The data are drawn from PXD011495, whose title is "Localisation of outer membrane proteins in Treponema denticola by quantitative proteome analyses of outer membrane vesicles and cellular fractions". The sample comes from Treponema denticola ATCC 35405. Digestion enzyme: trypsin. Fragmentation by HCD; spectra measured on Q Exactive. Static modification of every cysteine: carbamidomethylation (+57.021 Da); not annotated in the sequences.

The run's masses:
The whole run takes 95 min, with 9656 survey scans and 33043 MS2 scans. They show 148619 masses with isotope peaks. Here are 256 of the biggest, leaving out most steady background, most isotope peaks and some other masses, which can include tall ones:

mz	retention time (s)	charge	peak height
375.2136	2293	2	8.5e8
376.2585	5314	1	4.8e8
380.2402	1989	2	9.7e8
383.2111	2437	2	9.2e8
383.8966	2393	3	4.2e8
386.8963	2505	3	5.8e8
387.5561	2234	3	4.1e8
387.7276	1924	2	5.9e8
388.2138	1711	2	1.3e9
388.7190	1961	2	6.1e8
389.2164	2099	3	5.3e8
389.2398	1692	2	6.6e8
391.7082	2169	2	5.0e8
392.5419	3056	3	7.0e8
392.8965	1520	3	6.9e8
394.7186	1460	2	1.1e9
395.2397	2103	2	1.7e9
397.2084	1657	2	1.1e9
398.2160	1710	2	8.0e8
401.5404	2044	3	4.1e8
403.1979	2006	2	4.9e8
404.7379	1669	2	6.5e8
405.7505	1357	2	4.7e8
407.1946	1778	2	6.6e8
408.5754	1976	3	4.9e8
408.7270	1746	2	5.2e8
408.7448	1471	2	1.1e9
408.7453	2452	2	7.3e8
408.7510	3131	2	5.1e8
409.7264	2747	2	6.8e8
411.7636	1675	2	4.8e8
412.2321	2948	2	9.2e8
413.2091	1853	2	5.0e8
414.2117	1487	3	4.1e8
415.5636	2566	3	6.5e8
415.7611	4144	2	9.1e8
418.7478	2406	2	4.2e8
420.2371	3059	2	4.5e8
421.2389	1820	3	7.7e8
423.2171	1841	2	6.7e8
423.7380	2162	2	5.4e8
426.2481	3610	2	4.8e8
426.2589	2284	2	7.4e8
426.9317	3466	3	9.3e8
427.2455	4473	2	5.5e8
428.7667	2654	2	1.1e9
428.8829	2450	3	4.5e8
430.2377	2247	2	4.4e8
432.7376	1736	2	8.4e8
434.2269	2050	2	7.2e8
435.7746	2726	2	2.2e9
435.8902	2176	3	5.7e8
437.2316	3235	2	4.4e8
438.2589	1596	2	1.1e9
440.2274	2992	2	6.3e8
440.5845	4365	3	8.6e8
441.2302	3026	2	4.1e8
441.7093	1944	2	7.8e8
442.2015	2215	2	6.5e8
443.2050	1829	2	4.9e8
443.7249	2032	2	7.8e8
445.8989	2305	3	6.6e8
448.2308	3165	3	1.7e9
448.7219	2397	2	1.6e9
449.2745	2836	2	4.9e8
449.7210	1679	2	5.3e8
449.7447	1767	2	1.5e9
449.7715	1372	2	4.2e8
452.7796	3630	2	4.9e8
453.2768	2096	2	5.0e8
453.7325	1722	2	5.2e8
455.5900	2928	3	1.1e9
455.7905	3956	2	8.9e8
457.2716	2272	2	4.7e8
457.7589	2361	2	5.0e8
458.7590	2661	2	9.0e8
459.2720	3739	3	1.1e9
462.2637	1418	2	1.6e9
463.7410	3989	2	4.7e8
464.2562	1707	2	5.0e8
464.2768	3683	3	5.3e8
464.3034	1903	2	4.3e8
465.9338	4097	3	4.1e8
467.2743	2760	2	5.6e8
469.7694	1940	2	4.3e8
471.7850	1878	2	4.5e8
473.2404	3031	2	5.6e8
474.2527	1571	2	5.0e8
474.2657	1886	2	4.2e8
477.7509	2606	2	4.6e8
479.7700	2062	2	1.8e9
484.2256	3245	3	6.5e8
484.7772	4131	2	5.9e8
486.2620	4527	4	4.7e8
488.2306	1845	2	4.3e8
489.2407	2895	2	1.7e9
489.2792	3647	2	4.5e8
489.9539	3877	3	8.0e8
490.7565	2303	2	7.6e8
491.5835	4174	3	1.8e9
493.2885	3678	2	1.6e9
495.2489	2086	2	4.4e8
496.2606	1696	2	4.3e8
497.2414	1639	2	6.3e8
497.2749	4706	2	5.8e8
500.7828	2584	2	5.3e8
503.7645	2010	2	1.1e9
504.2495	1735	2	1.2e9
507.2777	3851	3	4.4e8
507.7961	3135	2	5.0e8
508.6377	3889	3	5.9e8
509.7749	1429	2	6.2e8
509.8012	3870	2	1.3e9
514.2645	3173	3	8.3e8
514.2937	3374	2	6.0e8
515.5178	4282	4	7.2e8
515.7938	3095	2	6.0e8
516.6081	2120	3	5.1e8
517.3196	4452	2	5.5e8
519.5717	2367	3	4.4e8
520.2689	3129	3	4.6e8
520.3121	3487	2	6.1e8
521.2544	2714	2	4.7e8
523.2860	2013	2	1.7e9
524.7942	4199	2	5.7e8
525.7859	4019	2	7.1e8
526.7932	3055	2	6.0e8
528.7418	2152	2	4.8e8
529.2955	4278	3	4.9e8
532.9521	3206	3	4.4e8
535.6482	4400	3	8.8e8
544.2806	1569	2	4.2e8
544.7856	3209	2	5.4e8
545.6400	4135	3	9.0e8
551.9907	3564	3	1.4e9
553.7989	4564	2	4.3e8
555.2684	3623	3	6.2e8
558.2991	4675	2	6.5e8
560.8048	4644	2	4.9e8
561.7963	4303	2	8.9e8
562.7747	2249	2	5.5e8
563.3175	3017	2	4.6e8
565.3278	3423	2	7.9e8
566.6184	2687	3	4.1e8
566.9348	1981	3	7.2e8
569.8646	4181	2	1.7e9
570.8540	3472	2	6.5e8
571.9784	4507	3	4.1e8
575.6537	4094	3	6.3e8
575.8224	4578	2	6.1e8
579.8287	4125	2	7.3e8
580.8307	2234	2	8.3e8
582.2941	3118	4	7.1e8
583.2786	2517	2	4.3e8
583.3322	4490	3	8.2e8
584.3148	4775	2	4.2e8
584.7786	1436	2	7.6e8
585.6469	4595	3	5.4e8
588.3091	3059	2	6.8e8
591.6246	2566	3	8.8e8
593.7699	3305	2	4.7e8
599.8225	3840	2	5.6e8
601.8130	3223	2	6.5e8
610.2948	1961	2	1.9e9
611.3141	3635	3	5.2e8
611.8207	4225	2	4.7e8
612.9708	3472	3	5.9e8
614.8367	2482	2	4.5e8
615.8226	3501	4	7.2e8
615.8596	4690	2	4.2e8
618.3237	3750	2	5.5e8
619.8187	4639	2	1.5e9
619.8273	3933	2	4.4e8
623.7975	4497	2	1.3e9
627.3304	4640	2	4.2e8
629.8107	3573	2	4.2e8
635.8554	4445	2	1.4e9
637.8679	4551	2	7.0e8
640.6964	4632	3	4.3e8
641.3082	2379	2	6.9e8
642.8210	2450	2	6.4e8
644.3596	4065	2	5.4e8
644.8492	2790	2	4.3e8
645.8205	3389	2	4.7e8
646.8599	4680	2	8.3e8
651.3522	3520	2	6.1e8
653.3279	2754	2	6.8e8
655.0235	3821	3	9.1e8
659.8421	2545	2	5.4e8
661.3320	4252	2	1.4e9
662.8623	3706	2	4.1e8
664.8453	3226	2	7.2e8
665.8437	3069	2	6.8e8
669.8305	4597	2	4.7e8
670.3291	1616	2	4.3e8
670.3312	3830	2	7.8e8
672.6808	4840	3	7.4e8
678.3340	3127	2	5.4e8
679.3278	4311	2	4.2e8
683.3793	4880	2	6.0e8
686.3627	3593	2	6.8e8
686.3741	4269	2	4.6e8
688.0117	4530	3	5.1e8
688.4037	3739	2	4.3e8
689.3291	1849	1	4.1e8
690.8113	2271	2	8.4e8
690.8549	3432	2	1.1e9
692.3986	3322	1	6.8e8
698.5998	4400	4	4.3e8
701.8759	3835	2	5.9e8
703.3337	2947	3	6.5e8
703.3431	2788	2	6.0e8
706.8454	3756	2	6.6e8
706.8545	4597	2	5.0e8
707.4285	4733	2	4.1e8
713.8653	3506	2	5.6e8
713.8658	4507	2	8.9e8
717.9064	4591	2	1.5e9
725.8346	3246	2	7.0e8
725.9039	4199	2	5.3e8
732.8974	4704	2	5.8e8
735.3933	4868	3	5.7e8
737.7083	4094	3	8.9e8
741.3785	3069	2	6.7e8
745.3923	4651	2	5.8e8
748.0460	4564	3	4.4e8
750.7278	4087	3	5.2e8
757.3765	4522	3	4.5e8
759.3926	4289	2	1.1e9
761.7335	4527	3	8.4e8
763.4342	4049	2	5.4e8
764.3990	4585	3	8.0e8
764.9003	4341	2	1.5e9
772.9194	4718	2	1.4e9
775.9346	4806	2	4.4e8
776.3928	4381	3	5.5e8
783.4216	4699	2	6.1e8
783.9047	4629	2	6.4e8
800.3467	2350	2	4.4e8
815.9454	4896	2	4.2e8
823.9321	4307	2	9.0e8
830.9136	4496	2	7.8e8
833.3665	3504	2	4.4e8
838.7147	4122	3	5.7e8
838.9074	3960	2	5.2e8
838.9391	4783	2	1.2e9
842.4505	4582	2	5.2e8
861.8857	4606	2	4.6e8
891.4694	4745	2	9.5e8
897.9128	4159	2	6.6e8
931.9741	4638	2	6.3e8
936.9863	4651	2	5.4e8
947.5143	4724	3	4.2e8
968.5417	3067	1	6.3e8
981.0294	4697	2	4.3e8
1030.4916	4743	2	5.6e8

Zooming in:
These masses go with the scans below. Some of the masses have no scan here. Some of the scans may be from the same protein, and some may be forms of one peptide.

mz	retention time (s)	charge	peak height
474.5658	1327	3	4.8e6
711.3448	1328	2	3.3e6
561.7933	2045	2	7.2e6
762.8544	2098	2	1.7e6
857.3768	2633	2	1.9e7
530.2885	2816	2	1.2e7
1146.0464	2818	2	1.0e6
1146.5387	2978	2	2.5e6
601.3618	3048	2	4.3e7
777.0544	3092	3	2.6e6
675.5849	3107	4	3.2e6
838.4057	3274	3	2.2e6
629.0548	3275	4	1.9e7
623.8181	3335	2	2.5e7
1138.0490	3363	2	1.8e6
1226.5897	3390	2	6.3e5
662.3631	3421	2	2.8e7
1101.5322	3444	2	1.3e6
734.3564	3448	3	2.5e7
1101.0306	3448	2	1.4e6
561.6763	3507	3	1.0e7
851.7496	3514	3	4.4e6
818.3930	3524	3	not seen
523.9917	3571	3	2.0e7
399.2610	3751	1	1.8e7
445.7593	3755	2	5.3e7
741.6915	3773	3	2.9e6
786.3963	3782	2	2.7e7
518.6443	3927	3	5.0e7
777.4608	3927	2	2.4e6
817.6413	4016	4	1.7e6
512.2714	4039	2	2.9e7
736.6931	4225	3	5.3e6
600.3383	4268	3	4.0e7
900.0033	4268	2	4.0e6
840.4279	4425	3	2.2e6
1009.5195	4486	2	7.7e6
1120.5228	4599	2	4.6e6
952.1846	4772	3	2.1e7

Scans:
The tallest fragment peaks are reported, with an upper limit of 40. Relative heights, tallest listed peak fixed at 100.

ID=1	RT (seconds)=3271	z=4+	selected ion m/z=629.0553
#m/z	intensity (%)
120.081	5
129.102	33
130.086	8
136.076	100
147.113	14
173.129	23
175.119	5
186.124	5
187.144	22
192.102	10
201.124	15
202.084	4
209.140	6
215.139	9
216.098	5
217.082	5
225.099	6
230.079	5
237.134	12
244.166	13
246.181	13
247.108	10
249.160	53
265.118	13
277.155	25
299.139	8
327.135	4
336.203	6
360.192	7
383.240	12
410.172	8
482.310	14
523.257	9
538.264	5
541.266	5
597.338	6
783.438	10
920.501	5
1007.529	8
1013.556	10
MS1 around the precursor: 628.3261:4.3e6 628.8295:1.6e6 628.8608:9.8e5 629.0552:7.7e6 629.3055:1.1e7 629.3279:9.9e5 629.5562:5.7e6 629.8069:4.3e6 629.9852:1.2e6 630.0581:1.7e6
Putative IDs:
1. LYYTITDNSGNTYSHSVDVHVK 90%
Peak assignments: y1-H2O (129.102) | y1-NH3 (130.086) | imm Y (136.076) | y1 (147.113) | int(TI-CO) (187.144) | int(NS) (202.084) | int(VH-CO) (209.140) | int(TI) (215.139) | int(NT) (216.098) | int(TD) (217.082) | int(SH) (225.099) | int(DN) (230.079) | int(VH) (237.134) | y2 (246.181) | int(YT-H2O) (247.108) | a2 (249.160) | int(YT) (265.118) | b2 (277.155) | int(YY-CO) (299.139) | int(YY) (327.135) | int(VHV) (336.203) | y3 (383.240) | y4 (482.310) | b4-H2O (523.257) | b4 (541.266) | y5 (597.338) | y7 (783.438) | y8 (920.501) | y9 (1007.529)

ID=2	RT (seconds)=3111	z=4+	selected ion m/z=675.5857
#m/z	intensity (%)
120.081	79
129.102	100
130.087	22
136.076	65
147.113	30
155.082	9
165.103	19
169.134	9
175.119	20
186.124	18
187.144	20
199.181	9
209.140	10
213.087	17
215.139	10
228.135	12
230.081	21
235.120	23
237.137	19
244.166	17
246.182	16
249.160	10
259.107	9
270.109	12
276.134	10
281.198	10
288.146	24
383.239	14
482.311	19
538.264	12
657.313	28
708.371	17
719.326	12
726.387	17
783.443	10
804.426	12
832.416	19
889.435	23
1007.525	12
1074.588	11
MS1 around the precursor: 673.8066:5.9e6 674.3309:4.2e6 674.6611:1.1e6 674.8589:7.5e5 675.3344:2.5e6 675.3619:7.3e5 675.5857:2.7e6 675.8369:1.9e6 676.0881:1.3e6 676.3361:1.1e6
Putative IDs:
1. GKLYYTITDNSGNTYSHSVDVHVK as its M+1 isotope 90%
Peak assignments: y1-H2O (129.102) | y1-NH3 (130.087) | imm Y (136.076) | y1 (147.113) | b2 (186.124) | y2 (246.182) | b3-H2O (281.198) | y3 (383.239) | y4 (482.311) | b12(2+) (657.313) | b6-H2O (708.371) | b6 (726.387) | y7 (783.443) | y9 (1007.525)

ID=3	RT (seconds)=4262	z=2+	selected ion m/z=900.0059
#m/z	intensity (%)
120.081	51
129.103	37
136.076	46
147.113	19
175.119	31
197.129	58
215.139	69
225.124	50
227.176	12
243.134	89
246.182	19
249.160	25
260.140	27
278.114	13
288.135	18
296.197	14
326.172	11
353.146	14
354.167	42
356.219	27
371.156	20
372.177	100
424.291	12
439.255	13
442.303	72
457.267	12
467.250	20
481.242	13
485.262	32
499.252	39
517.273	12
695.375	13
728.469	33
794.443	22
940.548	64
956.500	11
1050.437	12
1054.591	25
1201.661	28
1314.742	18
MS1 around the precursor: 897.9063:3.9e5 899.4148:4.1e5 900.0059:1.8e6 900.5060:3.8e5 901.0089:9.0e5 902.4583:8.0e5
Putative IDs:
1. ELEILFNPDGTKPVVK 99%
Peak assignments: imm F (120.081) | y1-H2O (129.103) | y1 (147.113) | int(PV) (197.129) | a2 (215.139) | b2-H2O (225.124) | int(IL) (227.176) | b2 (243.134) | y2 (246.182) | int(PVV) (296.197) | b3-H2O (354.167) | int(LEI) (356.219) | int(PDGT) (371.156) | b3 (372.177) | y4-H2O (424.291) | y4 (442.303) | a4 (457.267) | b4-H2O (467.250) | b4 (485.262) | int(PDGTK) (499.252) | y7 (728.469) | y9 (940.548) | y10 (1054.591) | y11 (1201.661) | y12 (1314.742)

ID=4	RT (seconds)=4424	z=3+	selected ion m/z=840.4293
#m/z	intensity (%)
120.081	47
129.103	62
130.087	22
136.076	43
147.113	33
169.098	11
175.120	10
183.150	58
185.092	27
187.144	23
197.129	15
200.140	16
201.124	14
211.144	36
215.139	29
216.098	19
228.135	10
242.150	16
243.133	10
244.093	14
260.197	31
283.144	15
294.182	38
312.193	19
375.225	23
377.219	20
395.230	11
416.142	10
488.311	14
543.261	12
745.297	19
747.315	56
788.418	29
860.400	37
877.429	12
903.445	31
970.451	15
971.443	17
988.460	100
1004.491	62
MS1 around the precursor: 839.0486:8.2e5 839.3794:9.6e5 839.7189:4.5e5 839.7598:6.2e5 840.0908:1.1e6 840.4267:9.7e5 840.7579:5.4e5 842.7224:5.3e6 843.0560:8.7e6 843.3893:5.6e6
Putative IDs:
1. KGDDTTELQPLTTITN[+0.9840]GNEIDLK as its M+2 isotope 90%
Peak assignments: y1-H2O (129.103) | y1-NH3 (130.087) | y1 (147.113) | b2-NH3 (169.098) | int(PL-CO) (183.150) | int(LT-CO) (187.144) | int(LT-H2O) (197.129) | int(PL) (211.144) | int(LT) (215.139) | int(NE-CO) (216.098) | int(LQ) (242.150) | int(EL) (243.133) | int(NE) (244.093) | y2 (260.197) | b3-H2O (283.144) | int(PLT-H2O) (294.182) | int(PLT) (312.193) | y3 (375.225) | int(N[+0.9840]GNE) (416.142) | y4 (488.311) | b10(2+) (543.261) | b7 (747.315) | y7 (788.418) | b8 (860.400) | y8 (903.445) | b9-H2O (970.451) | b9-NH3 (971.443) | b9 (988.460) | y9 (1004.491)

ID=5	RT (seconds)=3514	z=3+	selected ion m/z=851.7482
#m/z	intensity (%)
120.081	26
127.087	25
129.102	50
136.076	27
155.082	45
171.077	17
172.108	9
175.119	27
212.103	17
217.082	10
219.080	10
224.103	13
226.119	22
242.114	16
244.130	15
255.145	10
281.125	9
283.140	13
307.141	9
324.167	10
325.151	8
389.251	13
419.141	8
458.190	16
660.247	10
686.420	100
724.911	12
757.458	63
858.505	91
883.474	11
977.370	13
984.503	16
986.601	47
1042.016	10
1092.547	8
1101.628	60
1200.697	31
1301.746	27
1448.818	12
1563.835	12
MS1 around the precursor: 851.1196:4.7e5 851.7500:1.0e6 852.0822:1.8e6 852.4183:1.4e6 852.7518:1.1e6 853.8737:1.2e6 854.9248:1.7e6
Putative IDs:
1. AGPGSTDSDTTDFTVDKTAPTVTIR 99%
Peak assignments: imm F (120.081) | int(GP-CO) (127.087) | int(GP) (155.082) | y1 (175.119) | int(GPG) (212.103) | int(TD) (217.082) | int(PGS-H2O) (224.103) | b3 (226.119) | int(PGS) (242.114) | int(DK) (244.130) | a4 (255.145) | b4 (283.140) | y3 (389.251) | int(TDSD) (419.141) | int(PGSTD) (458.190) | y6 (686.420) | y13(2+) (724.911) | y7 (757.458) | y8 (858.505) | y16(2+) (883.474) | y18(2+) (984.503) | y9 (986.601) | y19(2+) (1042.016) | y20(2+) (1092.547) | y10 (1101.628) | y11 (1200.697) | y12 (1301.746) | y13 (1448.818) | y14 (1563.835)

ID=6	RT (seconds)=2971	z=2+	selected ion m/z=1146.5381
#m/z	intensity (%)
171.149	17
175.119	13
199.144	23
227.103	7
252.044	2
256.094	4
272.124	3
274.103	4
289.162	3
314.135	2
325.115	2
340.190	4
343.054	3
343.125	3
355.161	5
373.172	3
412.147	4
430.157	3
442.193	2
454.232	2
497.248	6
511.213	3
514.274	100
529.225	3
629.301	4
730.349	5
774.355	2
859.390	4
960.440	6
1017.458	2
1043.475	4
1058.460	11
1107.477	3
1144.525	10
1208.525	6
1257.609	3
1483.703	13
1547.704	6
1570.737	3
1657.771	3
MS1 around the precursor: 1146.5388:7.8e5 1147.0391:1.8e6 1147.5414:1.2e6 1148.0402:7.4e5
Putative IDs:
1. VVVN[+0.9840]GTSSPEITM[+15.9949]TETDPQNR 90%
Peak assignments: a2 (171.149) | y1 (175.119) | b2 (199.144) | int(PE) (227.103) | int(N[+0.9840]GT-H2O) (256.094) | int(VN[+0.9840]G) (272.124) | int(N[+0.9840]GT) (274.103) | y2 (289.162) | int(SPE) (314.135) | int(VN[+0.9840]GT) (373.172) | int(TDPQ) (442.193) | y4-NH3 (497.248) | y4 (514.274) | y5 (629.301) | y6 (730.349) | y13(2+) (774.355) | y7 (859.390) | y8 (960.440) | y9-CH4SO (1043.475) | y9 (1107.477) | y10-CH4SO (1144.525) | y10 (1208.525) | y11-CH4SO (1257.609) | y13-CH4SO (1483.703) | y13 (1547.704) | y14-CH4SO (1570.737) | y15-CH4SO (1657.771)

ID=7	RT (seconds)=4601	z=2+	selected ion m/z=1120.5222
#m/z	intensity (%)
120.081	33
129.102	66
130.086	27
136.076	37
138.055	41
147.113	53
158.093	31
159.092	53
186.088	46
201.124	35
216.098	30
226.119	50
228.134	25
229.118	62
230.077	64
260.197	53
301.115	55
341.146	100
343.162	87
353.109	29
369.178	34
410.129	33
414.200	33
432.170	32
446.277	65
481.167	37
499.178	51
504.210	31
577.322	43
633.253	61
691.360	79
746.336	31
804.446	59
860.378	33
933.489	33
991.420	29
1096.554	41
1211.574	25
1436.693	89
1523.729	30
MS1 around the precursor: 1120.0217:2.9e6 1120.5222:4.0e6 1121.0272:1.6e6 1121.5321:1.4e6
Putative IDs:
1. IDNASGASSPQDYELNMWLK as its M+1 isotope 99%
Peak assignments: y1-H2O (129.102) | y1-NH3 (130.086) | imm Y (136.076) | y1 (147.113) | int(NA-CO) (158.093) | imm W (159.092) | int(NA) (186.088) | a2 (201.124) | int(ASG) (216.098) | int(PQ) (226.119) | int(LN) (228.134) | b2 (229.118) | int(DN) (230.077) | y2 (260.197) | int(DNA) (301.115) | int(PQD) (341.146) | b3 (343.162) | b4 (414.200) | int(NMW) (432.170) | y3 (446.277) | int(PQDY) (504.210) | y4 (577.322) | int(PQDYE) (633.253) | y5 (691.360) | int(PQDYEL) (746.336) | y6 (804.446) | y7 (933.489) | y8 (1096.554) | y9 (1211.574) | y11 (1436.693) | y12 (1523.729)

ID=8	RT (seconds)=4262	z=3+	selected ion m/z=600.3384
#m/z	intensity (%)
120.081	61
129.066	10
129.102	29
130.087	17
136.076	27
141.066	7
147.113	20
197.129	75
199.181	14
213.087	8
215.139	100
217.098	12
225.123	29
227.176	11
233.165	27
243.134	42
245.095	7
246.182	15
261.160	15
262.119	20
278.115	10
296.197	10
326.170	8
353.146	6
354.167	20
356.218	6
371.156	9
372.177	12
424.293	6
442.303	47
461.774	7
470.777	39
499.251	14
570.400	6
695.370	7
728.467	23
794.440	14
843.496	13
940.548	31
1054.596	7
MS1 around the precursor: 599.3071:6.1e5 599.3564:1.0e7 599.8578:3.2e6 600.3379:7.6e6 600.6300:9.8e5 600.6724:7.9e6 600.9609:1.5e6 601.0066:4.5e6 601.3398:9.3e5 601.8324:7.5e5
The same neutral mass as scan 3, at another charge and at about the same time. The peaks in common include that scan's b2, b3, y1, y2, y4, y7, y9 and y10.
Putative IDs:
1. ELEILFNPDGTKPVVK 99%
Peak assignments: imm F (120.081) | y1-H2O (129.102) | y1-NH3 (130.087) | y1 (147.113) | int(PV) (197.129) | int(IL-CO) (199.181) | int(PD) (213.087) | a2 (215.139) | b2-H2O (225.123) | int(IL) (227.176) | int(LF-CO) (233.165) | b2 (243.134) | y2 (246.182) | int(LF) (261.160) | int(FN) (262.119) | int(PVV) (296.197) | b3-H2O (354.167) | int(LEI) (356.218) | int(PDGT) (371.156) | b3 (372.177) | y4-H2O (424.293) | y4 (442.303) | y9-H2O(2+) (461.774) | y9(2+) (470.777) | int(PDGTK) (499.251) | y5 (570.400) | y7 (728.467) | y8 (843.496) | y9 (940.548) | y10 (1054.596)

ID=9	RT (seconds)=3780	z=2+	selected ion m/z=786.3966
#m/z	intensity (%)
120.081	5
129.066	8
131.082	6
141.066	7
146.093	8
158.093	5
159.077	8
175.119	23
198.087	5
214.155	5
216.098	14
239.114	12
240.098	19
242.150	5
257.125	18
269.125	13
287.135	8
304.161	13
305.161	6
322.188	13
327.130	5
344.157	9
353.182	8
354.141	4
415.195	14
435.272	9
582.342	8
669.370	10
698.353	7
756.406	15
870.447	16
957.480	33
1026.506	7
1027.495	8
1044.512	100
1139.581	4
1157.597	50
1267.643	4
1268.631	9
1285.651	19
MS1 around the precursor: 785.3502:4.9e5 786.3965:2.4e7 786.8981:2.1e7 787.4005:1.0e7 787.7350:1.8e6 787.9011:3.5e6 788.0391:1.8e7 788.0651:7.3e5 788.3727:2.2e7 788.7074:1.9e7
Putative IDs:
1. ASQQLSSNSSFLFR 99%
Peak assignments: imm F (120.081) | a2 (131.082) | b2-H2O (141.066) | y1-NH3 (158.093) | b2 (159.077) | y1 (175.119) | int(SQ-H2O) (198.087) | int(QL-CO) (214.155) | int(SQ) (216.098) | int(QL) (242.150) | int(QQ) (257.125) | b3-H2O (269.125) | b3 (287.135) | y2-NH3 (305.161) | y2 (322.188) | int(SQQ) (344.157) | b4 (415.195) | y3 (435.272) | y4 (582.342) | y5 (669.370) | y12-H2O(2+) (698.353) | y6 (756.406) | y7 (870.447) | y8 (957.480) | y9-H2O (1026.506) | y9-NH3 (1027.495) | y9 (1044.512) | y10-H2O (1139.581) | y10 (1157.597) | y11-H2O (1267.643) | y11-NH3 (1268.631) | y11 (1285.651)

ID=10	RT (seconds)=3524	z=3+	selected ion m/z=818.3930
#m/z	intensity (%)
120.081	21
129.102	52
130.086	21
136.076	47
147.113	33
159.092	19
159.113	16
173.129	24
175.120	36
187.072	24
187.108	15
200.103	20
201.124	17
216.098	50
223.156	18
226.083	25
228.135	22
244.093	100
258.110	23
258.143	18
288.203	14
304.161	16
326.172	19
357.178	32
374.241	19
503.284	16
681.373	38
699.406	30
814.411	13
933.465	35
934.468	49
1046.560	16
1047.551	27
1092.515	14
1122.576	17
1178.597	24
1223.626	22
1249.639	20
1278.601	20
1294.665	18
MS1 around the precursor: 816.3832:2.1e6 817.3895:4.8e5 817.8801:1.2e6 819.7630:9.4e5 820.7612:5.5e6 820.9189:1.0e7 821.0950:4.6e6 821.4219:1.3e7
Putative IDs:
1. VSINSDGSFNHATAQNQPVYFR as its M+1 isotope 80%
2. VSIN[+0.9840]SDGSFNHATAQNQPVYFR 5%
Peak assignments, assuming the first: imm F (120.081) | imm Y (136.076) | a2 (159.113) | y1 (175.120) | b2 (187.108) | y5 (681.373) | y9 (1122.576) | y10 (1223.626) | y11 (1294.665)

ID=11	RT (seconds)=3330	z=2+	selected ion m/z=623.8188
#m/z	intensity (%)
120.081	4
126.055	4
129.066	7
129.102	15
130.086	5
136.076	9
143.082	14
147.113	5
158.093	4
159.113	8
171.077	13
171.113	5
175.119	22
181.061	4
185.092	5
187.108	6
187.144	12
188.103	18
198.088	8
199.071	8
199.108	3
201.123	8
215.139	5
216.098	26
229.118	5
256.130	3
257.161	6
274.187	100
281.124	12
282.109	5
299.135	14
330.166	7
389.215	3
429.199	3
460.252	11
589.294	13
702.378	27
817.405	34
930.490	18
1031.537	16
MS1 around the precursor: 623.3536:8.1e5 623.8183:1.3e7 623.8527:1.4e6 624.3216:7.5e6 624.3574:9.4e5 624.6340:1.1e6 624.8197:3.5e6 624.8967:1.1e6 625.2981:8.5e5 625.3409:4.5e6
Putative IDs:
1. NTTLDIEADVR 99%
Peak assignments: y1-NH3 (158.093) | y1 (175.119) | int(TL-CO) (187.144) | a2 (188.103) | b2-H2O (198.088) | b2-NH3 (199.071) | int(LD-CO) (201.123) | int(TL) (215.139) | b2 (216.098) | int(LD) (229.118) | y2-NH3 (257.161) | y2 (274.187) | b3-H2O (299.135) | int(TLD) (330.166) | y3 (389.215) | int(DIEA) (429.199) | y4 (460.252) | y5 (589.294) | y6 (702.378) | y7 (817.405) | y8 (930.490) | y9 (1031.537)

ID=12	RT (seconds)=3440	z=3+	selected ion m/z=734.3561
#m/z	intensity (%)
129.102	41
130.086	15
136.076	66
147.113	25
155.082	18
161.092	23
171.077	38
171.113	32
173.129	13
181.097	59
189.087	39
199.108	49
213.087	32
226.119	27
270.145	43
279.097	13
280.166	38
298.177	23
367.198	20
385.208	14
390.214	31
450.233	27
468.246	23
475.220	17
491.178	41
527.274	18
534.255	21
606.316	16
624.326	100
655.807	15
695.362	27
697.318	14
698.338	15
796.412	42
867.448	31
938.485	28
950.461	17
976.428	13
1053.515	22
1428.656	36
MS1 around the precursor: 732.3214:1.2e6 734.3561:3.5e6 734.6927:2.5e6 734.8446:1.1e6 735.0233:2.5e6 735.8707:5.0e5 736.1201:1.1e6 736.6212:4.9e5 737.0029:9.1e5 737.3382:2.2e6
Putative IDs:
1. TSVPTVSTPDYDAATAPHGWK 99%
Peak assignments: y1-H2O (129.102) | y1-NH3 (130.086) | imm Y (136.076) | y1 (147.113) | a2 (161.092) | b2-H2O (171.077) | int(PT-CO) (171.113) | int(PT-H2O) (181.097) | b2 (189.087) | int(PT) (199.108) | int(PD) (213.087) | b3-H2O (270.145) | int(DY) (279.097) | int(VPT-H2O) (280.166) | int(VPT) (298.177) | b4-H2O (367.198) | b4 (385.208) | y3 (390.214) | b5-H2O (468.246) | int(PDYD) (491.178) | y4 (527.274) | y5 (624.326) | y6 (695.362) | y7 (796.412) | y8 (867.448) | y9 (938.485) | y10 (1053.515) | y13 (1428.656)

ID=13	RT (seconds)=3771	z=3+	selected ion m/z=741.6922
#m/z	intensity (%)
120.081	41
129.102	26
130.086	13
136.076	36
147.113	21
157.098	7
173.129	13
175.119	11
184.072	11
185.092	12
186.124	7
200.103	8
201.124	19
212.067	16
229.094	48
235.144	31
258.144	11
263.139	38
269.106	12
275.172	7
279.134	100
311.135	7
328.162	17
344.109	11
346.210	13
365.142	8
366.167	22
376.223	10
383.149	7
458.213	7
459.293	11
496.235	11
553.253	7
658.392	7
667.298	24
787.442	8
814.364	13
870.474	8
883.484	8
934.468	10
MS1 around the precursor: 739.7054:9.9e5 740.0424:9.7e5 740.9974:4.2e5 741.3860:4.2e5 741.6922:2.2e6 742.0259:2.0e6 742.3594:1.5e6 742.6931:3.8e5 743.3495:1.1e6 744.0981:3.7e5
Putative IDs:
1. HMNIGNFTSSSIM[+15.9949]EAQLAQK 99%
Peak assignments: imm F (120.081) | y1-H2O (129.102) | y1-NH3 (130.086) | y1 (147.113) | y2-NH3 (258.144) | b2 (269.106) | y2 (275.172) | y3 (346.210) | b3-H2O (365.142) | b3 (383.149) | b8(2+) (458.213) | y4 (459.293) | b4 (496.235) | b5 (553.253) | y6 (658.392) | b6 (667.298) | y7 (787.442) | b7 (814.364) | y8-CH4SO (870.474) | y8 (934.468)

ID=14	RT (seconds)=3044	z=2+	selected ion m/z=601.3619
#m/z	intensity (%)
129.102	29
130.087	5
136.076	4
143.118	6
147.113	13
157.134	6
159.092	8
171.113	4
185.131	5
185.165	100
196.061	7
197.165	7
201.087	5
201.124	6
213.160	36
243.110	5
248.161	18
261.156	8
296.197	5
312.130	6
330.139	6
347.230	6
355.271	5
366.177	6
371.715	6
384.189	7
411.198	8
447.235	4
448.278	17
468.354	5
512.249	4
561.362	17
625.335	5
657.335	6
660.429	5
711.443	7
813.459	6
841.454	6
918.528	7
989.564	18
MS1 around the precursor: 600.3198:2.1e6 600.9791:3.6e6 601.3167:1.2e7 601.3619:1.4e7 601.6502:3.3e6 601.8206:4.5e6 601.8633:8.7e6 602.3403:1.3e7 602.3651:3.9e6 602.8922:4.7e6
Putative IDs:
1. IVAGNSVLTVTK 99%
Peak assignments: y1-H2O (129.102) | y1-NH3 (130.087) | int(VA-CO) (143.118) | y1 (147.113) | int(VA) (171.113) | a2 (185.165) | int(TV) (201.124) | b2 (213.160) | int(AGN) (243.110) | y2 (248.161) | int(AGNS) (330.139) | y3 (347.230) | y4 (448.278) | y5 (561.362) | y6 (660.429) | y9 (918.528) | y10 (989.564)

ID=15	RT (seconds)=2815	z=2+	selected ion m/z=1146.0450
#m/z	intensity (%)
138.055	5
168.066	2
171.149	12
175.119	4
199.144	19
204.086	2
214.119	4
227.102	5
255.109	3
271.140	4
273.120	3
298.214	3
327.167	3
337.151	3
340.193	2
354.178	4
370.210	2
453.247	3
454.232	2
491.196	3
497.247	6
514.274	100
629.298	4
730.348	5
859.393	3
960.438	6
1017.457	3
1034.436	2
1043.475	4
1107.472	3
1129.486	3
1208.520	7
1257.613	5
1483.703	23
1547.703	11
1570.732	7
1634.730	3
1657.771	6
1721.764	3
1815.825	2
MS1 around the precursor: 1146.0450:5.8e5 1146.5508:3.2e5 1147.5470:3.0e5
Against scan 6, the neutral mass is about 0.99 Da lighter. The peaks in common include scan 6's y4, y5, y6, y7, y8, y9, y10 and y13.
Putative IDs:
1. VVVNGTSSPEITM[+15.9949]TETDPQNR 99%
Peak assignments: a2 (171.149) | y1 (175.119) | b2 (199.144) | int(VN) (214.119) | int(PE) (227.102) | int(NGT-H2O) (255.109) | int(VNG) (271.140) | int(NGT) (273.120) | b3 (298.214) | int(VVNG) (370.210) | y4-NH3 (497.247) | y4 (514.274) | y5 (629.298) | y6 (730.348) | y7 (859.393) | y8 (960.438) | y9-CH4SO (1043.475) | y9 (1107.472) | y10 (1208.520) | y11-CH4SO (1257.613) | y13-CH4SO (1483.703) | y13 (1547.703) | y14-CH4SO (1570.732) | y14 (1634.730) | y15-CH4SO (1657.771) | y15 (1721.764) | y17-CH4SO (1815.825)

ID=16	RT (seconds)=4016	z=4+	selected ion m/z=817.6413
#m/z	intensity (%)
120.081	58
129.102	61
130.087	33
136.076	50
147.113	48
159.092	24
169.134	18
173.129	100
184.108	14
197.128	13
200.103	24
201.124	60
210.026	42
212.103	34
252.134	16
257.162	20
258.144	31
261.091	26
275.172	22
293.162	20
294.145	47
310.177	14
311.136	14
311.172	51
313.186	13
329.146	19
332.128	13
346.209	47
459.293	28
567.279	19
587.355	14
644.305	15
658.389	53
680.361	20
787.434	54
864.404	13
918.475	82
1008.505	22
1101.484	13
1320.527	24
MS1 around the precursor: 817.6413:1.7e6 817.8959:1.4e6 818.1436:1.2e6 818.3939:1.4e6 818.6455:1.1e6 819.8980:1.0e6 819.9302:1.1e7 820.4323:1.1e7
Against scan 13, this peptide measures about 1044.48 Da heavier. Shared peaks include scan 13's y1, y2, y3, y4, y6 and y7.
Putative IDs:
1. NPVGDYGVDKHM[+15.9949]NIGNFTSSSIMEAQLAQK 90%
Peak assignments: imm F (120.081) | y1-H2O (129.102) | y1-NH3 (130.087) | imm Y (136.076) | y1 (147.113) | int(PV-CO) (169.134) | int(SI-CO) (173.129) | a2 (184.108) | int(PV) (197.128) | int(AQ) (200.103) | int(SI) (201.124) | b2 (212.103) | y2-H2O (257.162) | y2-NH3 (258.144) | int(ME) (261.091) | y2 (275.172) | b3-H2O (293.162) | b3-NH3 (294.145) | int(EAQ-H2O) (311.136) | b3 (311.172) | int(AQL) (313.186) | int(EAQ) (329.146) | int(MEA) (332.128) | y3 (346.209) | y4 (459.293) | y5 (587.355) | y6 (658.389) | y7 (787.434) | y8 (918.475)

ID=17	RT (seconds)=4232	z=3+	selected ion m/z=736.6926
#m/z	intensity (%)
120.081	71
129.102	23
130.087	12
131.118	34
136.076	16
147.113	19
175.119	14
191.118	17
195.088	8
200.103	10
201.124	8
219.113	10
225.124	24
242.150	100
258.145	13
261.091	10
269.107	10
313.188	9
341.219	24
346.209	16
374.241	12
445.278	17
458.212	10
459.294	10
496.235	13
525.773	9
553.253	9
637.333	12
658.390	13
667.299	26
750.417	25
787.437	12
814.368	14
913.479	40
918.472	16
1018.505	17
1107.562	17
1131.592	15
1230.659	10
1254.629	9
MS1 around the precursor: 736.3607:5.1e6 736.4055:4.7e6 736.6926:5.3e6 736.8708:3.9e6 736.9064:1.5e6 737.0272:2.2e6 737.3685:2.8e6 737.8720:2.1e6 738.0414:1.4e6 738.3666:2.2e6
Putative IDs:
1. HMNIGNFTSSSIMEAQLAQK as its M+1 isotope 99%
Peak assignments: imm F (120.081) | y1-H2O (129.102) | y1-NH3 (130.087) | y1 (147.113) | y2-NH3 (258.145) | b2 (269.107) | int(AQL) (313.188) | y3 (346.209) | b8(2+) (458.212) | y4 (459.294) | b4 (496.235) | b5 (553.253) | y6 (658.390) | b6 (667.299) | y7 (787.437) | b7 (814.368) | y8 (918.472)

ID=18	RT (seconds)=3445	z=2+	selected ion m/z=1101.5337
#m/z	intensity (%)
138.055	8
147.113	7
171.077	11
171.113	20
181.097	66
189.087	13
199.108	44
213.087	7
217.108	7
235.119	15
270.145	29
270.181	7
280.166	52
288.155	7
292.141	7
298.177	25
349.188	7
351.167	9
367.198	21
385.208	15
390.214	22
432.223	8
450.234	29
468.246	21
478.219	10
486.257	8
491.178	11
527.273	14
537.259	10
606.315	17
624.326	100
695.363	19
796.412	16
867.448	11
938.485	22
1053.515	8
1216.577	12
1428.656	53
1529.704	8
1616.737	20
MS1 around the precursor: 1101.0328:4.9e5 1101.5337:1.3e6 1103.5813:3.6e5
Putative IDs:
1. TSVPTVSTPDYDAATAPHGWK as its M+1 isotope 99%
Peak assignments: y1 (147.113) | b2-H2O (171.077) | int(PT-CO) (171.113) | int(PT-H2O) (181.097) | b2 (189.087) | int(PT) (199.108) | int(PD) (213.087) | int(PH) (235.119) | b3-H2O (270.145) | int(VPT-H2O) (280.166) | b3 (288.155) | int(PHG) (292.141) | int(VPT) (298.177) | b4-H2O (367.198) | b4 (385.208) | y3 (390.214) | b5-H2O (468.246) | int(PHGW) (478.219) | b5 (486.257) | int(PDYD) (491.178) | y4 (527.273) | y5 (624.326) | y6 (695.363) | y7 (796.412) | y8 (867.448) | y9 (938.485) | y10 (1053.515) | y11 (1216.577) | y13 (1428.656) | y14 (1529.704) | y15 (1616.737)

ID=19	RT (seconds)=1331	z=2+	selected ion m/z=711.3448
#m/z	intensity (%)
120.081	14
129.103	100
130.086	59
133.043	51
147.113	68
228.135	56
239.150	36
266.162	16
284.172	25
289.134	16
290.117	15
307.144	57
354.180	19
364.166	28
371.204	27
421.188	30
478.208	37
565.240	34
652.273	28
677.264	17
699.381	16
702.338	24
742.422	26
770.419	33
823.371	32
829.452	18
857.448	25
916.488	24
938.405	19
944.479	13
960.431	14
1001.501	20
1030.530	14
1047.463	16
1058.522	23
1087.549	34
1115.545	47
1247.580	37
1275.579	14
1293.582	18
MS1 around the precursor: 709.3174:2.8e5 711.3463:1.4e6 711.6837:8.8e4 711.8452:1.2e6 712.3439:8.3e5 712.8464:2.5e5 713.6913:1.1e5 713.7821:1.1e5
Putative IDs:
1. VRDLGGTASSGGGCK 99%
Peak assignments: y1-H2O (129.103) | y1-NH3 (130.086) | imm C(cam) (133.043) | y1 (147.113) | int(LGG) (228.135) | b2-NH3 (239.150) | y2-H2O (289.134) | y2-NH3 (290.117) | y2 (307.144) | b3-NH3 (354.180) | y3 (364.166) | b3 (371.204) | y4 (421.188) | y5 (478.208) | y6 (565.240) | y7 (652.273) | b7 (699.381) | parent-H2O(2+) (702.338) | a8 (742.422) | b8 (770.419) | a9 (829.452) | b9 (857.448) | a10 (916.488) | y11 (938.405) | b10 (944.479) | b11 (1001.501) | a12 (1030.530) | b12 (1058.522) | a13 (1087.549) | b13 (1115.545) | a14 (1247.580) | b14 (1275.579)

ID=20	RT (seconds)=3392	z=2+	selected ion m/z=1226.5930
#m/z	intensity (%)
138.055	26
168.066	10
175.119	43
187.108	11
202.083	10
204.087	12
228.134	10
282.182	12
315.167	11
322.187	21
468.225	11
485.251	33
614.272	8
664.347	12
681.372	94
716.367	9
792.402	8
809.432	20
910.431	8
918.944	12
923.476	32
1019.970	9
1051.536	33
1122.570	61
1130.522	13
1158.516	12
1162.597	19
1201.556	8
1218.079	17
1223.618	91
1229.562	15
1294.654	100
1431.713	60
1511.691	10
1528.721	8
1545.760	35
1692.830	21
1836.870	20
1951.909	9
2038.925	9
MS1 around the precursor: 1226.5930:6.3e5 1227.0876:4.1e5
Putative IDs:
1. VSINSDGSFNHATAQNQPVYFR 99%
Peak assignments: y1 (175.119) | b2 (187.108) | int(NS) (202.083) | int(IN) (228.134) | b3-H2O (282.182) | int(SIN) (315.167) | y2 (322.187) | y3-NH3 (468.225) | y3 (485.251) | y5-NH3 (664.347) | y5 (681.372) | y12(2+) (716.367) | y6-NH3 (792.402) | y6 (809.432) | y16-NH3(2+) (910.431) | y16(2+) (918.944) | y7 (923.476) | y18(2+) (1019.970) | y8 (1051.536) | y9 (1122.570) | b21-H2O(2+) (1130.522) | b11 (1158.516) | a12 (1201.556) | parent-NH3(2+) (1218.079) | y10 (1223.618) | b12 (1229.562) | y11 (1294.654) | y12 (1431.713) | b15-H2O (1511.691) | y13-NH3 (1528.721) | y13 (1545.760) | y14 (1692.830) | y16 (1836.870) | y17 (1951.909) | y18 (2038.925)

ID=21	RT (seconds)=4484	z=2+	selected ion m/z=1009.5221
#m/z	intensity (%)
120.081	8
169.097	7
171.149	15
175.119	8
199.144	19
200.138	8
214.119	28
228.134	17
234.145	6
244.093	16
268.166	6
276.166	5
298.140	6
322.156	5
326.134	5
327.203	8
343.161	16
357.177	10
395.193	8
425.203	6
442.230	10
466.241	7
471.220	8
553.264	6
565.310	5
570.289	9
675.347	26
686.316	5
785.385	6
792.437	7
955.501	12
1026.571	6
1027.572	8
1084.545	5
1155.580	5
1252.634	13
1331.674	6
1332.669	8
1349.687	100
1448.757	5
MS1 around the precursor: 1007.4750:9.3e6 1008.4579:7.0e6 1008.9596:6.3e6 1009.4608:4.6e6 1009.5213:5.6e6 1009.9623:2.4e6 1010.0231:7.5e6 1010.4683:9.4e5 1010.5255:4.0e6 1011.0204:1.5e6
Putative IDs:
1. VNLDQVPPAEYGAVVGAYR 99%
Peak assignments: int(PA) (169.097) | int(VV-CO) (171.149) | y1 (175.119) | int(VV) (199.144) | int(NL-CO) (200.138) | b2 (214.119) | int(NL) (228.134) | int(DQ) (244.093) | int(PAE) (298.140) | b3 (327.203) | int(NLD) (343.161) | int(LDQ) (357.177) | int(PPAE) (395.193) | b4-NH3 (425.203) | b4 (442.230) | y4 (466.241) | int(NLDQ) (471.220) | b5-NH3 (553.264) | y5 (565.310) | b5 (570.289) | y13(2+) (675.347) | y8 (792.437) | y9 (955.501) | y10 (1084.545) | y11 (1155.580) | y12 (1252.634) | y13-H2O (1331.674) | y13-NH3 (1332.669) | y13 (1349.687) | y14 (1448.757)

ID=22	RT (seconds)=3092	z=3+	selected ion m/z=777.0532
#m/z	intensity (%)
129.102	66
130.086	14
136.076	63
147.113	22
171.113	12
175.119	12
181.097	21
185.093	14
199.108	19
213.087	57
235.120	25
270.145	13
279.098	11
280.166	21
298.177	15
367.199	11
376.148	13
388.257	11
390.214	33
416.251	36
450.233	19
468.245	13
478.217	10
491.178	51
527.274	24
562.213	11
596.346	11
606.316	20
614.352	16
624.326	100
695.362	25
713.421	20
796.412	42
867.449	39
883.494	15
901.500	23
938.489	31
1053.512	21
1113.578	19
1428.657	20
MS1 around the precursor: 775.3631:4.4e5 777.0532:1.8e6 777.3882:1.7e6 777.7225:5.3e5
Relative to scan 12, this peptide measures about 128.09 Da heavier. The peaks in common include that scan's y4, y5, y6, y7, y8, y9, y10 and y13.
Putative IDs:
1. KTSVPTVSTPDYDAATAPHGWK 99%
Peak assignments: y1-H2O (129.102) | y1-NH3 (130.086) | imm Y (136.076) | y1 (147.113) | int(PT-CO) (171.113) | int(PT-H2O) (181.097) | int(PD-CO) (185.093) | int(PT) (199.108) | int(PD) (213.087) | int(PH) (235.120) | int(TAP) (270.145) | int(DY) (279.098) | int(VPT-H2O) (280.166) | int(VPT) (298.177) | int(PDY) (376.148) | a4 (388.257) | y3 (390.214) | b4 (416.251) | int(PHGW) (478.217) | int(PDYD) (491.178) | y4 (527.274) | int(PDYDA) (562.213) | b6-H2O (596.346) | b6 (614.352) | y5 (624.326) | y6 (695.362) | b7 (713.421) | y7 (796.412) | y8 (867.449) | b9-H2O (883.494) | b9 (901.500) | y9 (938.489) | y10 (1053.512) | b11 (1113.578) | y13 (1428.657)

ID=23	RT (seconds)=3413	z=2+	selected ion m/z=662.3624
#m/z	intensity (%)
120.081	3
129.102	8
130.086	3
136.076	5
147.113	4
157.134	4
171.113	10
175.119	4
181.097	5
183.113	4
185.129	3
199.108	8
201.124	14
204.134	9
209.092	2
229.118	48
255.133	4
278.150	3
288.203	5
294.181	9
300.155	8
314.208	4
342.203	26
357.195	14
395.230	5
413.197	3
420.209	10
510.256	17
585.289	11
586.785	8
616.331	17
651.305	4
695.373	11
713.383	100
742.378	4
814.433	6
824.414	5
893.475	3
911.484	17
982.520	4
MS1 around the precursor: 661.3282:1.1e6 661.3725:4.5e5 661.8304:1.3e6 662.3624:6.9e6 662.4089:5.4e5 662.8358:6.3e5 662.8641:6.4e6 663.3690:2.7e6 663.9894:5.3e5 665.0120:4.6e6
Putative IDs:
1. IDLAPTPPVTDGK 99%
Peak assignments: y1-H2O (129.102) | y1-NH3 (130.086) | y1 (147.113) | int(LA-CO) (157.134) | int(PT-CO) (171.113) | int(PT-H2O) (181.097) | int(LA) (185.129) | int(PT) (199.108) | a2 (201.124) | y2 (204.134) | b2 (229.118) | int(PPV) (294.181) | y6-NH3(2+) (300.155) | a3 (314.208) | b3 (342.203) | y7(2+) (357.195) | b4-H2O (395.230) | y4 (420.209) | int(PPVTD) (510.256) | y6 (616.331) | y7-H2O (695.373) | y7 (713.383) | y8 (814.433) | y9-H2O (893.475) | y9 (911.484) | y10 (982.520)

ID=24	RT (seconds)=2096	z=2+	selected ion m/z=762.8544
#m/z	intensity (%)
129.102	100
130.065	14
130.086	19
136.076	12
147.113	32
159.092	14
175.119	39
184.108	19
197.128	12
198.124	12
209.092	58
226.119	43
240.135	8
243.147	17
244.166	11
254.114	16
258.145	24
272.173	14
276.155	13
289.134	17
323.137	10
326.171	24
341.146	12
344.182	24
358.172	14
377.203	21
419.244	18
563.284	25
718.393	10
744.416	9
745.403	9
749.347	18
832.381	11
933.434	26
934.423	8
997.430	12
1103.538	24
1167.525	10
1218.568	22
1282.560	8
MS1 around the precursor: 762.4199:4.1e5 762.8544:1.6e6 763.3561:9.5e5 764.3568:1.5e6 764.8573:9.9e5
Putative IDs:
1. NKDGITM[+15.9949]GEWTEK 99%
Peak assignments: y1-H2O (129.102) | y1-NH3 (130.086) | y1 (147.113) | imm W (159.092) | b2-NH3 (226.119) | b2 (243.147) | y2-H2O (258.145) | y2 (276.155) | b3-NH3 (341.146) | b3 (358.172) | y3 (377.203) | y4 (563.284) | y6 (749.347) | y7-CH4SO (832.381) | y8-CH4SO (933.434) | y8 (997.430) | y10-CH4SO (1103.538) | y10 (1167.525) | y11-CH4SO (1218.568) | y11 (1282.560)

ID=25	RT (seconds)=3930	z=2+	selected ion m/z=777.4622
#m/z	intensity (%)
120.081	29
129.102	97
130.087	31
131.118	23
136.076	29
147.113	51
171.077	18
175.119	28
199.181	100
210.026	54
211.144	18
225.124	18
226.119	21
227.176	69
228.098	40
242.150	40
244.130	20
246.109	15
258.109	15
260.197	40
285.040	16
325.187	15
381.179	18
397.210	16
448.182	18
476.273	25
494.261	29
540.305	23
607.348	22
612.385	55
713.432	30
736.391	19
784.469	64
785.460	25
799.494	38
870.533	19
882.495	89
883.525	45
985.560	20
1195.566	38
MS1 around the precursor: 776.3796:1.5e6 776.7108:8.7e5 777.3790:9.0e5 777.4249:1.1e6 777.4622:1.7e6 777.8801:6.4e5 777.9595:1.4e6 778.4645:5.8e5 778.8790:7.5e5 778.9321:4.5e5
Putative IDs:
1. IIVDKDAPLITDIK 99%
Peak assignments: y1-H2O (129.102) | y1-NH3 (130.087) | y1 (147.113) | a2 (199.181) | b2 (227.176) | y2 (260.197) | int(DAPL) (397.210) | y4 (476.273) | int(PLITD) (540.305) | y7 (799.494) | y8 (870.533) | y9 (985.560)

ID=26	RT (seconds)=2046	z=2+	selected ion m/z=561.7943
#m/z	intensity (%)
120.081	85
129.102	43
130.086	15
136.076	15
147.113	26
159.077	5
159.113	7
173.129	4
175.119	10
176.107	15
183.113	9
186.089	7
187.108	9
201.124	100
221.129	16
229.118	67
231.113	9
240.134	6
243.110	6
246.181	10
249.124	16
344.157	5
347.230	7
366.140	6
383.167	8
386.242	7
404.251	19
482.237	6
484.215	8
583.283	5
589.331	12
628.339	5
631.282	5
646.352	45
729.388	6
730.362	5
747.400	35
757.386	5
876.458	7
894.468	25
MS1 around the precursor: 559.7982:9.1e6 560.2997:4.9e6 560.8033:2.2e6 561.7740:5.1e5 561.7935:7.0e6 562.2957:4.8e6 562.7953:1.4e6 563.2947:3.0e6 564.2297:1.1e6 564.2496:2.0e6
Putative IDs:
1. VEFTGGQGTVK 99%
Peak assignments: imm F (120.081) | y1-H2O (129.102) | y1-NH3 (130.086) | y1 (147.113) | int(TG) (159.077) | int(GQ) (186.089) | a2 (201.124) | int(FT-CO) (221.129) | b2 (229.118) | int(FT-H2O) (231.113) | int(GGQ) (243.110) | y2 (246.181) | int(FT) (249.124) | int(TGGQ) (344.157) | y3 (347.230) | y4-H2O (386.242) | y4 (404.251) | y6 (589.331) | y7-H2O (628.339) | y7 (646.352) | y8-H2O (729.388) | y8 (747.400) | y9-H2O (876.458) | y9 (894.468)

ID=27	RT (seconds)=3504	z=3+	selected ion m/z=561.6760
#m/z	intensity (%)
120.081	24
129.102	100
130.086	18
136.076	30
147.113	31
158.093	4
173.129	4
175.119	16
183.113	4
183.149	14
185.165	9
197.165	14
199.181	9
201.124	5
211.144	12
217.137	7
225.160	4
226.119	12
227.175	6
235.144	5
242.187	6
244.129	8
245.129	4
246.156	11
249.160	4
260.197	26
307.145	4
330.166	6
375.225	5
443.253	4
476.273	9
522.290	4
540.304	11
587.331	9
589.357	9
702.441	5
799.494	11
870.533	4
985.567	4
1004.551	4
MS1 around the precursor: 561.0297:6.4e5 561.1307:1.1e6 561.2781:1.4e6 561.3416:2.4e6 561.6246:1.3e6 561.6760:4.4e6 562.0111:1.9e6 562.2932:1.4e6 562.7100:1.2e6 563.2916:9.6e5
Putative IDs:
1. KIIVDKDAPLITDIK as its M+1 isotope 99%
Peak assignments: y1-H2O (129.102) | y1-NH3 (130.086) | y1 (147.113) | b2-NH3 (225.160) | b2 (242.187) | y2 (260.197) | int(ITD) (330.166) | y3 (375.225) | y12(3+) (443.253) | y4 (476.273) | int(PLITD) (540.304) | y5 (589.357) | y6 (702.441) | y7 (799.494) | y8 (870.533) | y9 (985.567)

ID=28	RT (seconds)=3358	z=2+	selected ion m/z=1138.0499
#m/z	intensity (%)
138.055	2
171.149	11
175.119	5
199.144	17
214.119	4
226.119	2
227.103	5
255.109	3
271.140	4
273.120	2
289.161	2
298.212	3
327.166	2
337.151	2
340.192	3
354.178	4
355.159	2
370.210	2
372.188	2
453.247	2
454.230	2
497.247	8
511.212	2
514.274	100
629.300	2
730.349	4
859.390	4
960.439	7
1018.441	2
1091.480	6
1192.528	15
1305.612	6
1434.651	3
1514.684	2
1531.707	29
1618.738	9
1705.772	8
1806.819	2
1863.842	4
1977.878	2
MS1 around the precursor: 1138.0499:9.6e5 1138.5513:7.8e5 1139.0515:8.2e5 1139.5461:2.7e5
Relative to scan 15, the neutral mass is about 15.99 Da lighter. The peaks in common include that scan's b2, b3, y1, y4, y5, y6, y7 and y8. Shifted by that mass: scan 15's y9 to 1091.480, y10 to 1192.528, y13 to 1531.707, y14 to 1618.738, y15 to 1705.772.
Putative IDs:
1. VVVNGTSSPEITMTETDPQNR 99%
Peak assignments: a2 (171.149) | y1 (175.119) | b2 (199.144) | int(VN) (214.119) | int(PQ) (226.119) | int(PE) (227.103) | int(NGT-H2O) (255.109) | int(VNG) (271.140) | int(NGT) (273.120) | y2 (289.161) | b3 (298.212) | int(VVNG) (370.210) | int(VNGT) (372.188) | y4-NH3 (497.247) | y4 (514.274) | y5 (629.300) | y6 (730.349) | y7 (859.390) | y8 (960.439) | y9 (1091.480) | y10 (1192.528) | y11 (1305.612) | y12 (1434.651) | y13-NH3 (1514.684) | y13 (1531.707) | y14 (1618.738) | y15 (1705.772) | y16 (1806.819) | y17 (1863.842) | y18 (1977.878)

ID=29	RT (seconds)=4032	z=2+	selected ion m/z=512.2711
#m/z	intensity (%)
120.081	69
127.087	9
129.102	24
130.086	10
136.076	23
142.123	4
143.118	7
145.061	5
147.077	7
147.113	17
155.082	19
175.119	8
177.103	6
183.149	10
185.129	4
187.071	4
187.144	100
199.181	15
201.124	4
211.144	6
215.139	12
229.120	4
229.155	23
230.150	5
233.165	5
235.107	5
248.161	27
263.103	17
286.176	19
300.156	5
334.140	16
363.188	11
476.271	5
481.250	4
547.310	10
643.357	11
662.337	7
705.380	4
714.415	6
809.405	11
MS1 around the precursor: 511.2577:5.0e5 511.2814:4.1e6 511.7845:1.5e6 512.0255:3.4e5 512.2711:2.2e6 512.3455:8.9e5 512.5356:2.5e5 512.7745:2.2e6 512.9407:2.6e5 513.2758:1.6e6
Putative IDs:
1. TLFDALDTK 99%
Peak assignments: imm F (120.081) | y1-H2O (129.102) | y1-NH3 (130.086) | y1 (147.113) | int(AL) (185.129) | int(DA) (187.071) | a2 (187.144) | int(LD-CO) (201.124) | b2 (215.139) | int(LD) (229.120) | y2-H2O (230.150) | int(FD-CO) (235.107) | y2 (248.161) | int(FD) (263.103) | int(DAL) (300.156) | int(FDA) (334.140) | y3 (363.188) | y4 (476.271) | y5 (547.310) | y6 (662.337) | y7 (809.405)

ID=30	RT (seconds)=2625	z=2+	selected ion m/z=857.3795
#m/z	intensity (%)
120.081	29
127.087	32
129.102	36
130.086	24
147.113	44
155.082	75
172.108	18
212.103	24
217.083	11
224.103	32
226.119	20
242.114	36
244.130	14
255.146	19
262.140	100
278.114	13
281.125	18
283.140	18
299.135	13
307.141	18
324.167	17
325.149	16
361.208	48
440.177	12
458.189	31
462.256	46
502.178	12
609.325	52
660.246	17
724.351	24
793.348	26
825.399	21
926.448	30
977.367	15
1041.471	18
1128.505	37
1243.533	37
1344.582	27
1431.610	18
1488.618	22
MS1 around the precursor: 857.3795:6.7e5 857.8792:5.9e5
Compared with scan 5, this peptide measures about 839.48 Da lighter. The peaks in common include that scan's b3 and b4. Shifted by that mass: that scan's y12 to 462.256 (y4 here), y13 to 609.325 (y5 here), y14 to 724.351 (y6 here).
Putative IDs:
1. AGPGSTDSDTTDFTVDK 99%
Peak assignments: imm F (120.081) | int(GP-CO) (127.087) | y1-H2O (129.102) | y1-NH3 (130.086) | y1 (147.113) | int(GP) (155.082) | int(GPG) (212.103) | int(TD) (217.083) | int(PGS-H2O) (224.103) | b3 (226.119) | int(PGS) (242.114) | y2-H2O (244.130) | a4 (255.146) | y2 (262.140) | b4 (283.140) | int(GPGS) (299.135) | y3 (361.208) | int(PGSTD) (458.189) | y4 (462.256) | y5 (609.325) | y6 (724.351) | y15(2+) (793.348) | y7 (825.399) | y8 (926.448) | y9 (1041.471) | y10 (1128.505) | y11 (1243.533) | y12 (1344.582) | y13 (1431.610)

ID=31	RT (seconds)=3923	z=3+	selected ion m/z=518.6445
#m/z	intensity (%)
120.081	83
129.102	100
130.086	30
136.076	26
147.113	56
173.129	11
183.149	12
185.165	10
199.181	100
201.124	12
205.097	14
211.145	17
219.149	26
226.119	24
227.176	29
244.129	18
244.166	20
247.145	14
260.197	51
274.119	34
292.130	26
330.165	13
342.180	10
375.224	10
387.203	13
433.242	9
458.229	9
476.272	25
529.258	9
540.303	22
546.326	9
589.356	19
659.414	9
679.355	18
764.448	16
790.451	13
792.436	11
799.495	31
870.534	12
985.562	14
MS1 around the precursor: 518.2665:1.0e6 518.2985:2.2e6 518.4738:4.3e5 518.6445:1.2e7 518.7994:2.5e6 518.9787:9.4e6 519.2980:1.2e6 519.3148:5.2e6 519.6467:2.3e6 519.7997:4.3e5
Same neutral mass as scan 25, at another charge and at about the same time. Shared peaks include that scan's b2, y1, y2, y4, y7, y8 and y9.
Putative IDs:
1. IIVDKDAPLITDIK 99%
Peak assignments: y1-H2O (129.102) | y1-NH3 (130.086) | y1 (147.113) | a2 (199.181) | b2 (227.176) | y2 (260.197) | int(ITD) (330.165) | y3 (375.224) | int(VDKD) (458.229) | y4 (476.272) | int(PLITD) (540.303) | y5 (589.356) | y7 (799.495) | y8 (870.534) | y9 (985.562)

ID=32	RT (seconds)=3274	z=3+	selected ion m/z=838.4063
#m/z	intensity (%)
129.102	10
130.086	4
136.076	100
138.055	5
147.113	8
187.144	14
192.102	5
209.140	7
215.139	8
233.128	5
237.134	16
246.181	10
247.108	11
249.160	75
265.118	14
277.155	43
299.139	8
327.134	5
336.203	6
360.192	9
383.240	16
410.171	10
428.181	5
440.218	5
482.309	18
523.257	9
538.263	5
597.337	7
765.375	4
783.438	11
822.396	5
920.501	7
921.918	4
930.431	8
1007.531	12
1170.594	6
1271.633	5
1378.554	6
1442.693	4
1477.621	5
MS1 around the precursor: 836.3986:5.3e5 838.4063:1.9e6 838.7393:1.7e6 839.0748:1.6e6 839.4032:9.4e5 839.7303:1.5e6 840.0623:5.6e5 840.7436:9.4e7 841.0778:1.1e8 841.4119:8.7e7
Same neutral mass as scan 1, at another charge and at about the same time. The peaks in common include scan 1's y1, y2, y3, y4, y5, y7, y8 and y9.
Putative IDs:
1. LYYTITDNSGNTYSHSVDVHVK 99%
Peak assignments: y1-H2O (129.102) | y1-NH3 (130.086) | imm Y (136.076) | y1 (147.113) | int(TI-CO) (187.144) | int(VH-CO) (209.140) | int(TI) (215.139) | int(VH) (237.134) | y2 (246.181) | int(YT-H2O) (247.108) | a2 (249.160) | int(YT) (265.118) | b2 (277.155) | int(YY-CO) (299.139) | int(YY) (327.134) | int(VHV) (336.203) | y3 (383.240) | int(YYT-H2O) (410.171) | int(YYT) (428.181) | b3 (440.218) | y4 (482.309) | b4-H2O (523.257) | y5 (597.337) | y14(2+) (765.375) | y7 (783.438) | y15(2+) (822.396) | y8 (920.501) | y17-NH3(2+) (921.918) | y17(2+) (930.431) | y9 (1007.531) | y10 (1170.594) | y11 (1271.633) | y13 (1442.693)

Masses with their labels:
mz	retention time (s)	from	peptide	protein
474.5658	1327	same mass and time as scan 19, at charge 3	VRDLGGTASSGGGCK	Uncharacterized protein (Q73J68)
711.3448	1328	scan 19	VRDLGGTASSGGGCK	Uncharacterized protein (Q73J68)
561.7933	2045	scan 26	VEFTGGQGTVK	Uncharacterized protein (Q73J68)
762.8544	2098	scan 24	NKDGITM[+15.9949]GEWTEK	Uncharacterized protein (Q73J68)
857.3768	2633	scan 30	AGPGSTDSDTTDFTVDK	Uncharacterized protein (Q73J68)
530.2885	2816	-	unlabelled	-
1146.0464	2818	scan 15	VVVNGTSSPEITM[+15.9949]TETDPQNR	Uncharacterized protein (Q73J68)
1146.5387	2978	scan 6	VVVN[+0.9840]GTSSPEITM[+15.9949]TETDPQNR	Uncharacterized protein (Q73J68)
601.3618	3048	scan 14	IVAGNSVLTVTK	Uncharacterized protein (Q73J68)
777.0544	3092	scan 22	KTSVPTVSTPDYDAATAPHGWK	Uncharacterized protein (Q73J68)
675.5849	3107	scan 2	GKLYYTITDNSGNTYSHSVDVHVK as its M+1 isotope	Uncharacterized protein (Q73J68)
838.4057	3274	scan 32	LYYTITDNSGNTYSHSVDVHVK	Uncharacterized protein (Q73J68)
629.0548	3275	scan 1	LYYTITDNSGNTYSHSVDVHVK	Uncharacterized protein (Q73J68)
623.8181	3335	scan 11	NTTLDIEADVR	Uncharacterized protein (Q73J68)
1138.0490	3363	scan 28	VVVNGTSSPEITMTETDPQNR	Uncharacterized protein (Q73J68)
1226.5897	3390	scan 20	VSINSDGSFNHATAQNQPVYFR	Uncharacterized protein (Q73J68)
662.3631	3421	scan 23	IDLAPTPPVTDGK	Uncharacterized protein (Q73J68)
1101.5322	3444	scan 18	TSVPTVSTPDYDAATAPHGWK as its M+1 isotope	Uncharacterized protein (Q73J68)
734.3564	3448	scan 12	TSVPTVSTPDYDAATAPHGWK	Uncharacterized protein (Q73J68)
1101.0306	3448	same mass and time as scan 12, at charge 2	TSVPTVSTPDYDAATAPHGWK	Uncharacterized protein (Q73J68)
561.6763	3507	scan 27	KIIVDKDAPLITDIK as its M+1 isotope	Uncharacterized protein (Q73J68)
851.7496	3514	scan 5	AGPGSTDSDTTDFTVDKTAPTVTIR	Uncharacterized protein (Q73J68)
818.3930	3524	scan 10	VSINSDGSFNHATAQNQPVYFR as its M+1 isotope (uncertain)	Uncharacterized protein (Q73J68)
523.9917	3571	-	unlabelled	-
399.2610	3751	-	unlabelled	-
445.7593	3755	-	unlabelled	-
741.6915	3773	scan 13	HMNIGNFTSSSIM[+15.9949]EAQLAQK	Uncharacterized protein (Q73J68)
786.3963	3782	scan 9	ASQQLSSNSSFLFR	Uncharacterized protein (Q73J68)
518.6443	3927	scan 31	IIVDKDAPLITDIK	Uncharacterized protein (Q73J68)
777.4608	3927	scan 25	IIVDKDAPLITDIK	Uncharacterized protein (Q73J68)
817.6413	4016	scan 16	NPVGDYGVDKHM[+15.9949]NIGNFTSSSIMEAQLAQK	Uncharacterized protein (Q73J68)
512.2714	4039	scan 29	TLFDALDTK	Uncharacterized protein (Q73J68)
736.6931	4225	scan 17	HMNIGNFTSSSIMEAQLAQK as its M+1 isotope	Uncharacterized protein (Q73J68)
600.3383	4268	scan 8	ELEILFNPDGTKPVVK	Uncharacterized protein (Q73J68)
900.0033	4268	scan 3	ELEILFNPDGTKPVVK	Uncharacterized protein (Q73J68)
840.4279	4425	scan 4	KGDDTTELQPLTTITN[+0.9840]GNEIDLK as its M+2 isotope	Uncharacterized protein (Q73J68)
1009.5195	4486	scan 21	VNLDQVPPAEYGAVVGAYR	Uncharacterized protein (Q73J68)
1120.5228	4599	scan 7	IDNASGASSPQDYELNMWLK as its M+1 isotope	Uncharacterized protein (Q73J68)
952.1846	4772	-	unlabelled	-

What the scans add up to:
- Scans 1, 2, 3, 4, 5, 6, 7, 8, 9, 10, 11, 12, 13, 14, 15, 16, 17, 18, 19, 20, 21, 22, 23, 24, 25, 26, 27, 28, 29, 30, 31 and 32: 24 peptides of Uncharacterized protein (TDE_2708, Q73J68). These scans cover residues 477-487, 549-573, 620-641, 655-673, 692-707, 797-818, 823-835, 837-871, 959-972, 977-1033, 1091-1111, 1126-1162, 1219-1229, 1234-1256 and 1298-1306 of its 2120 residues.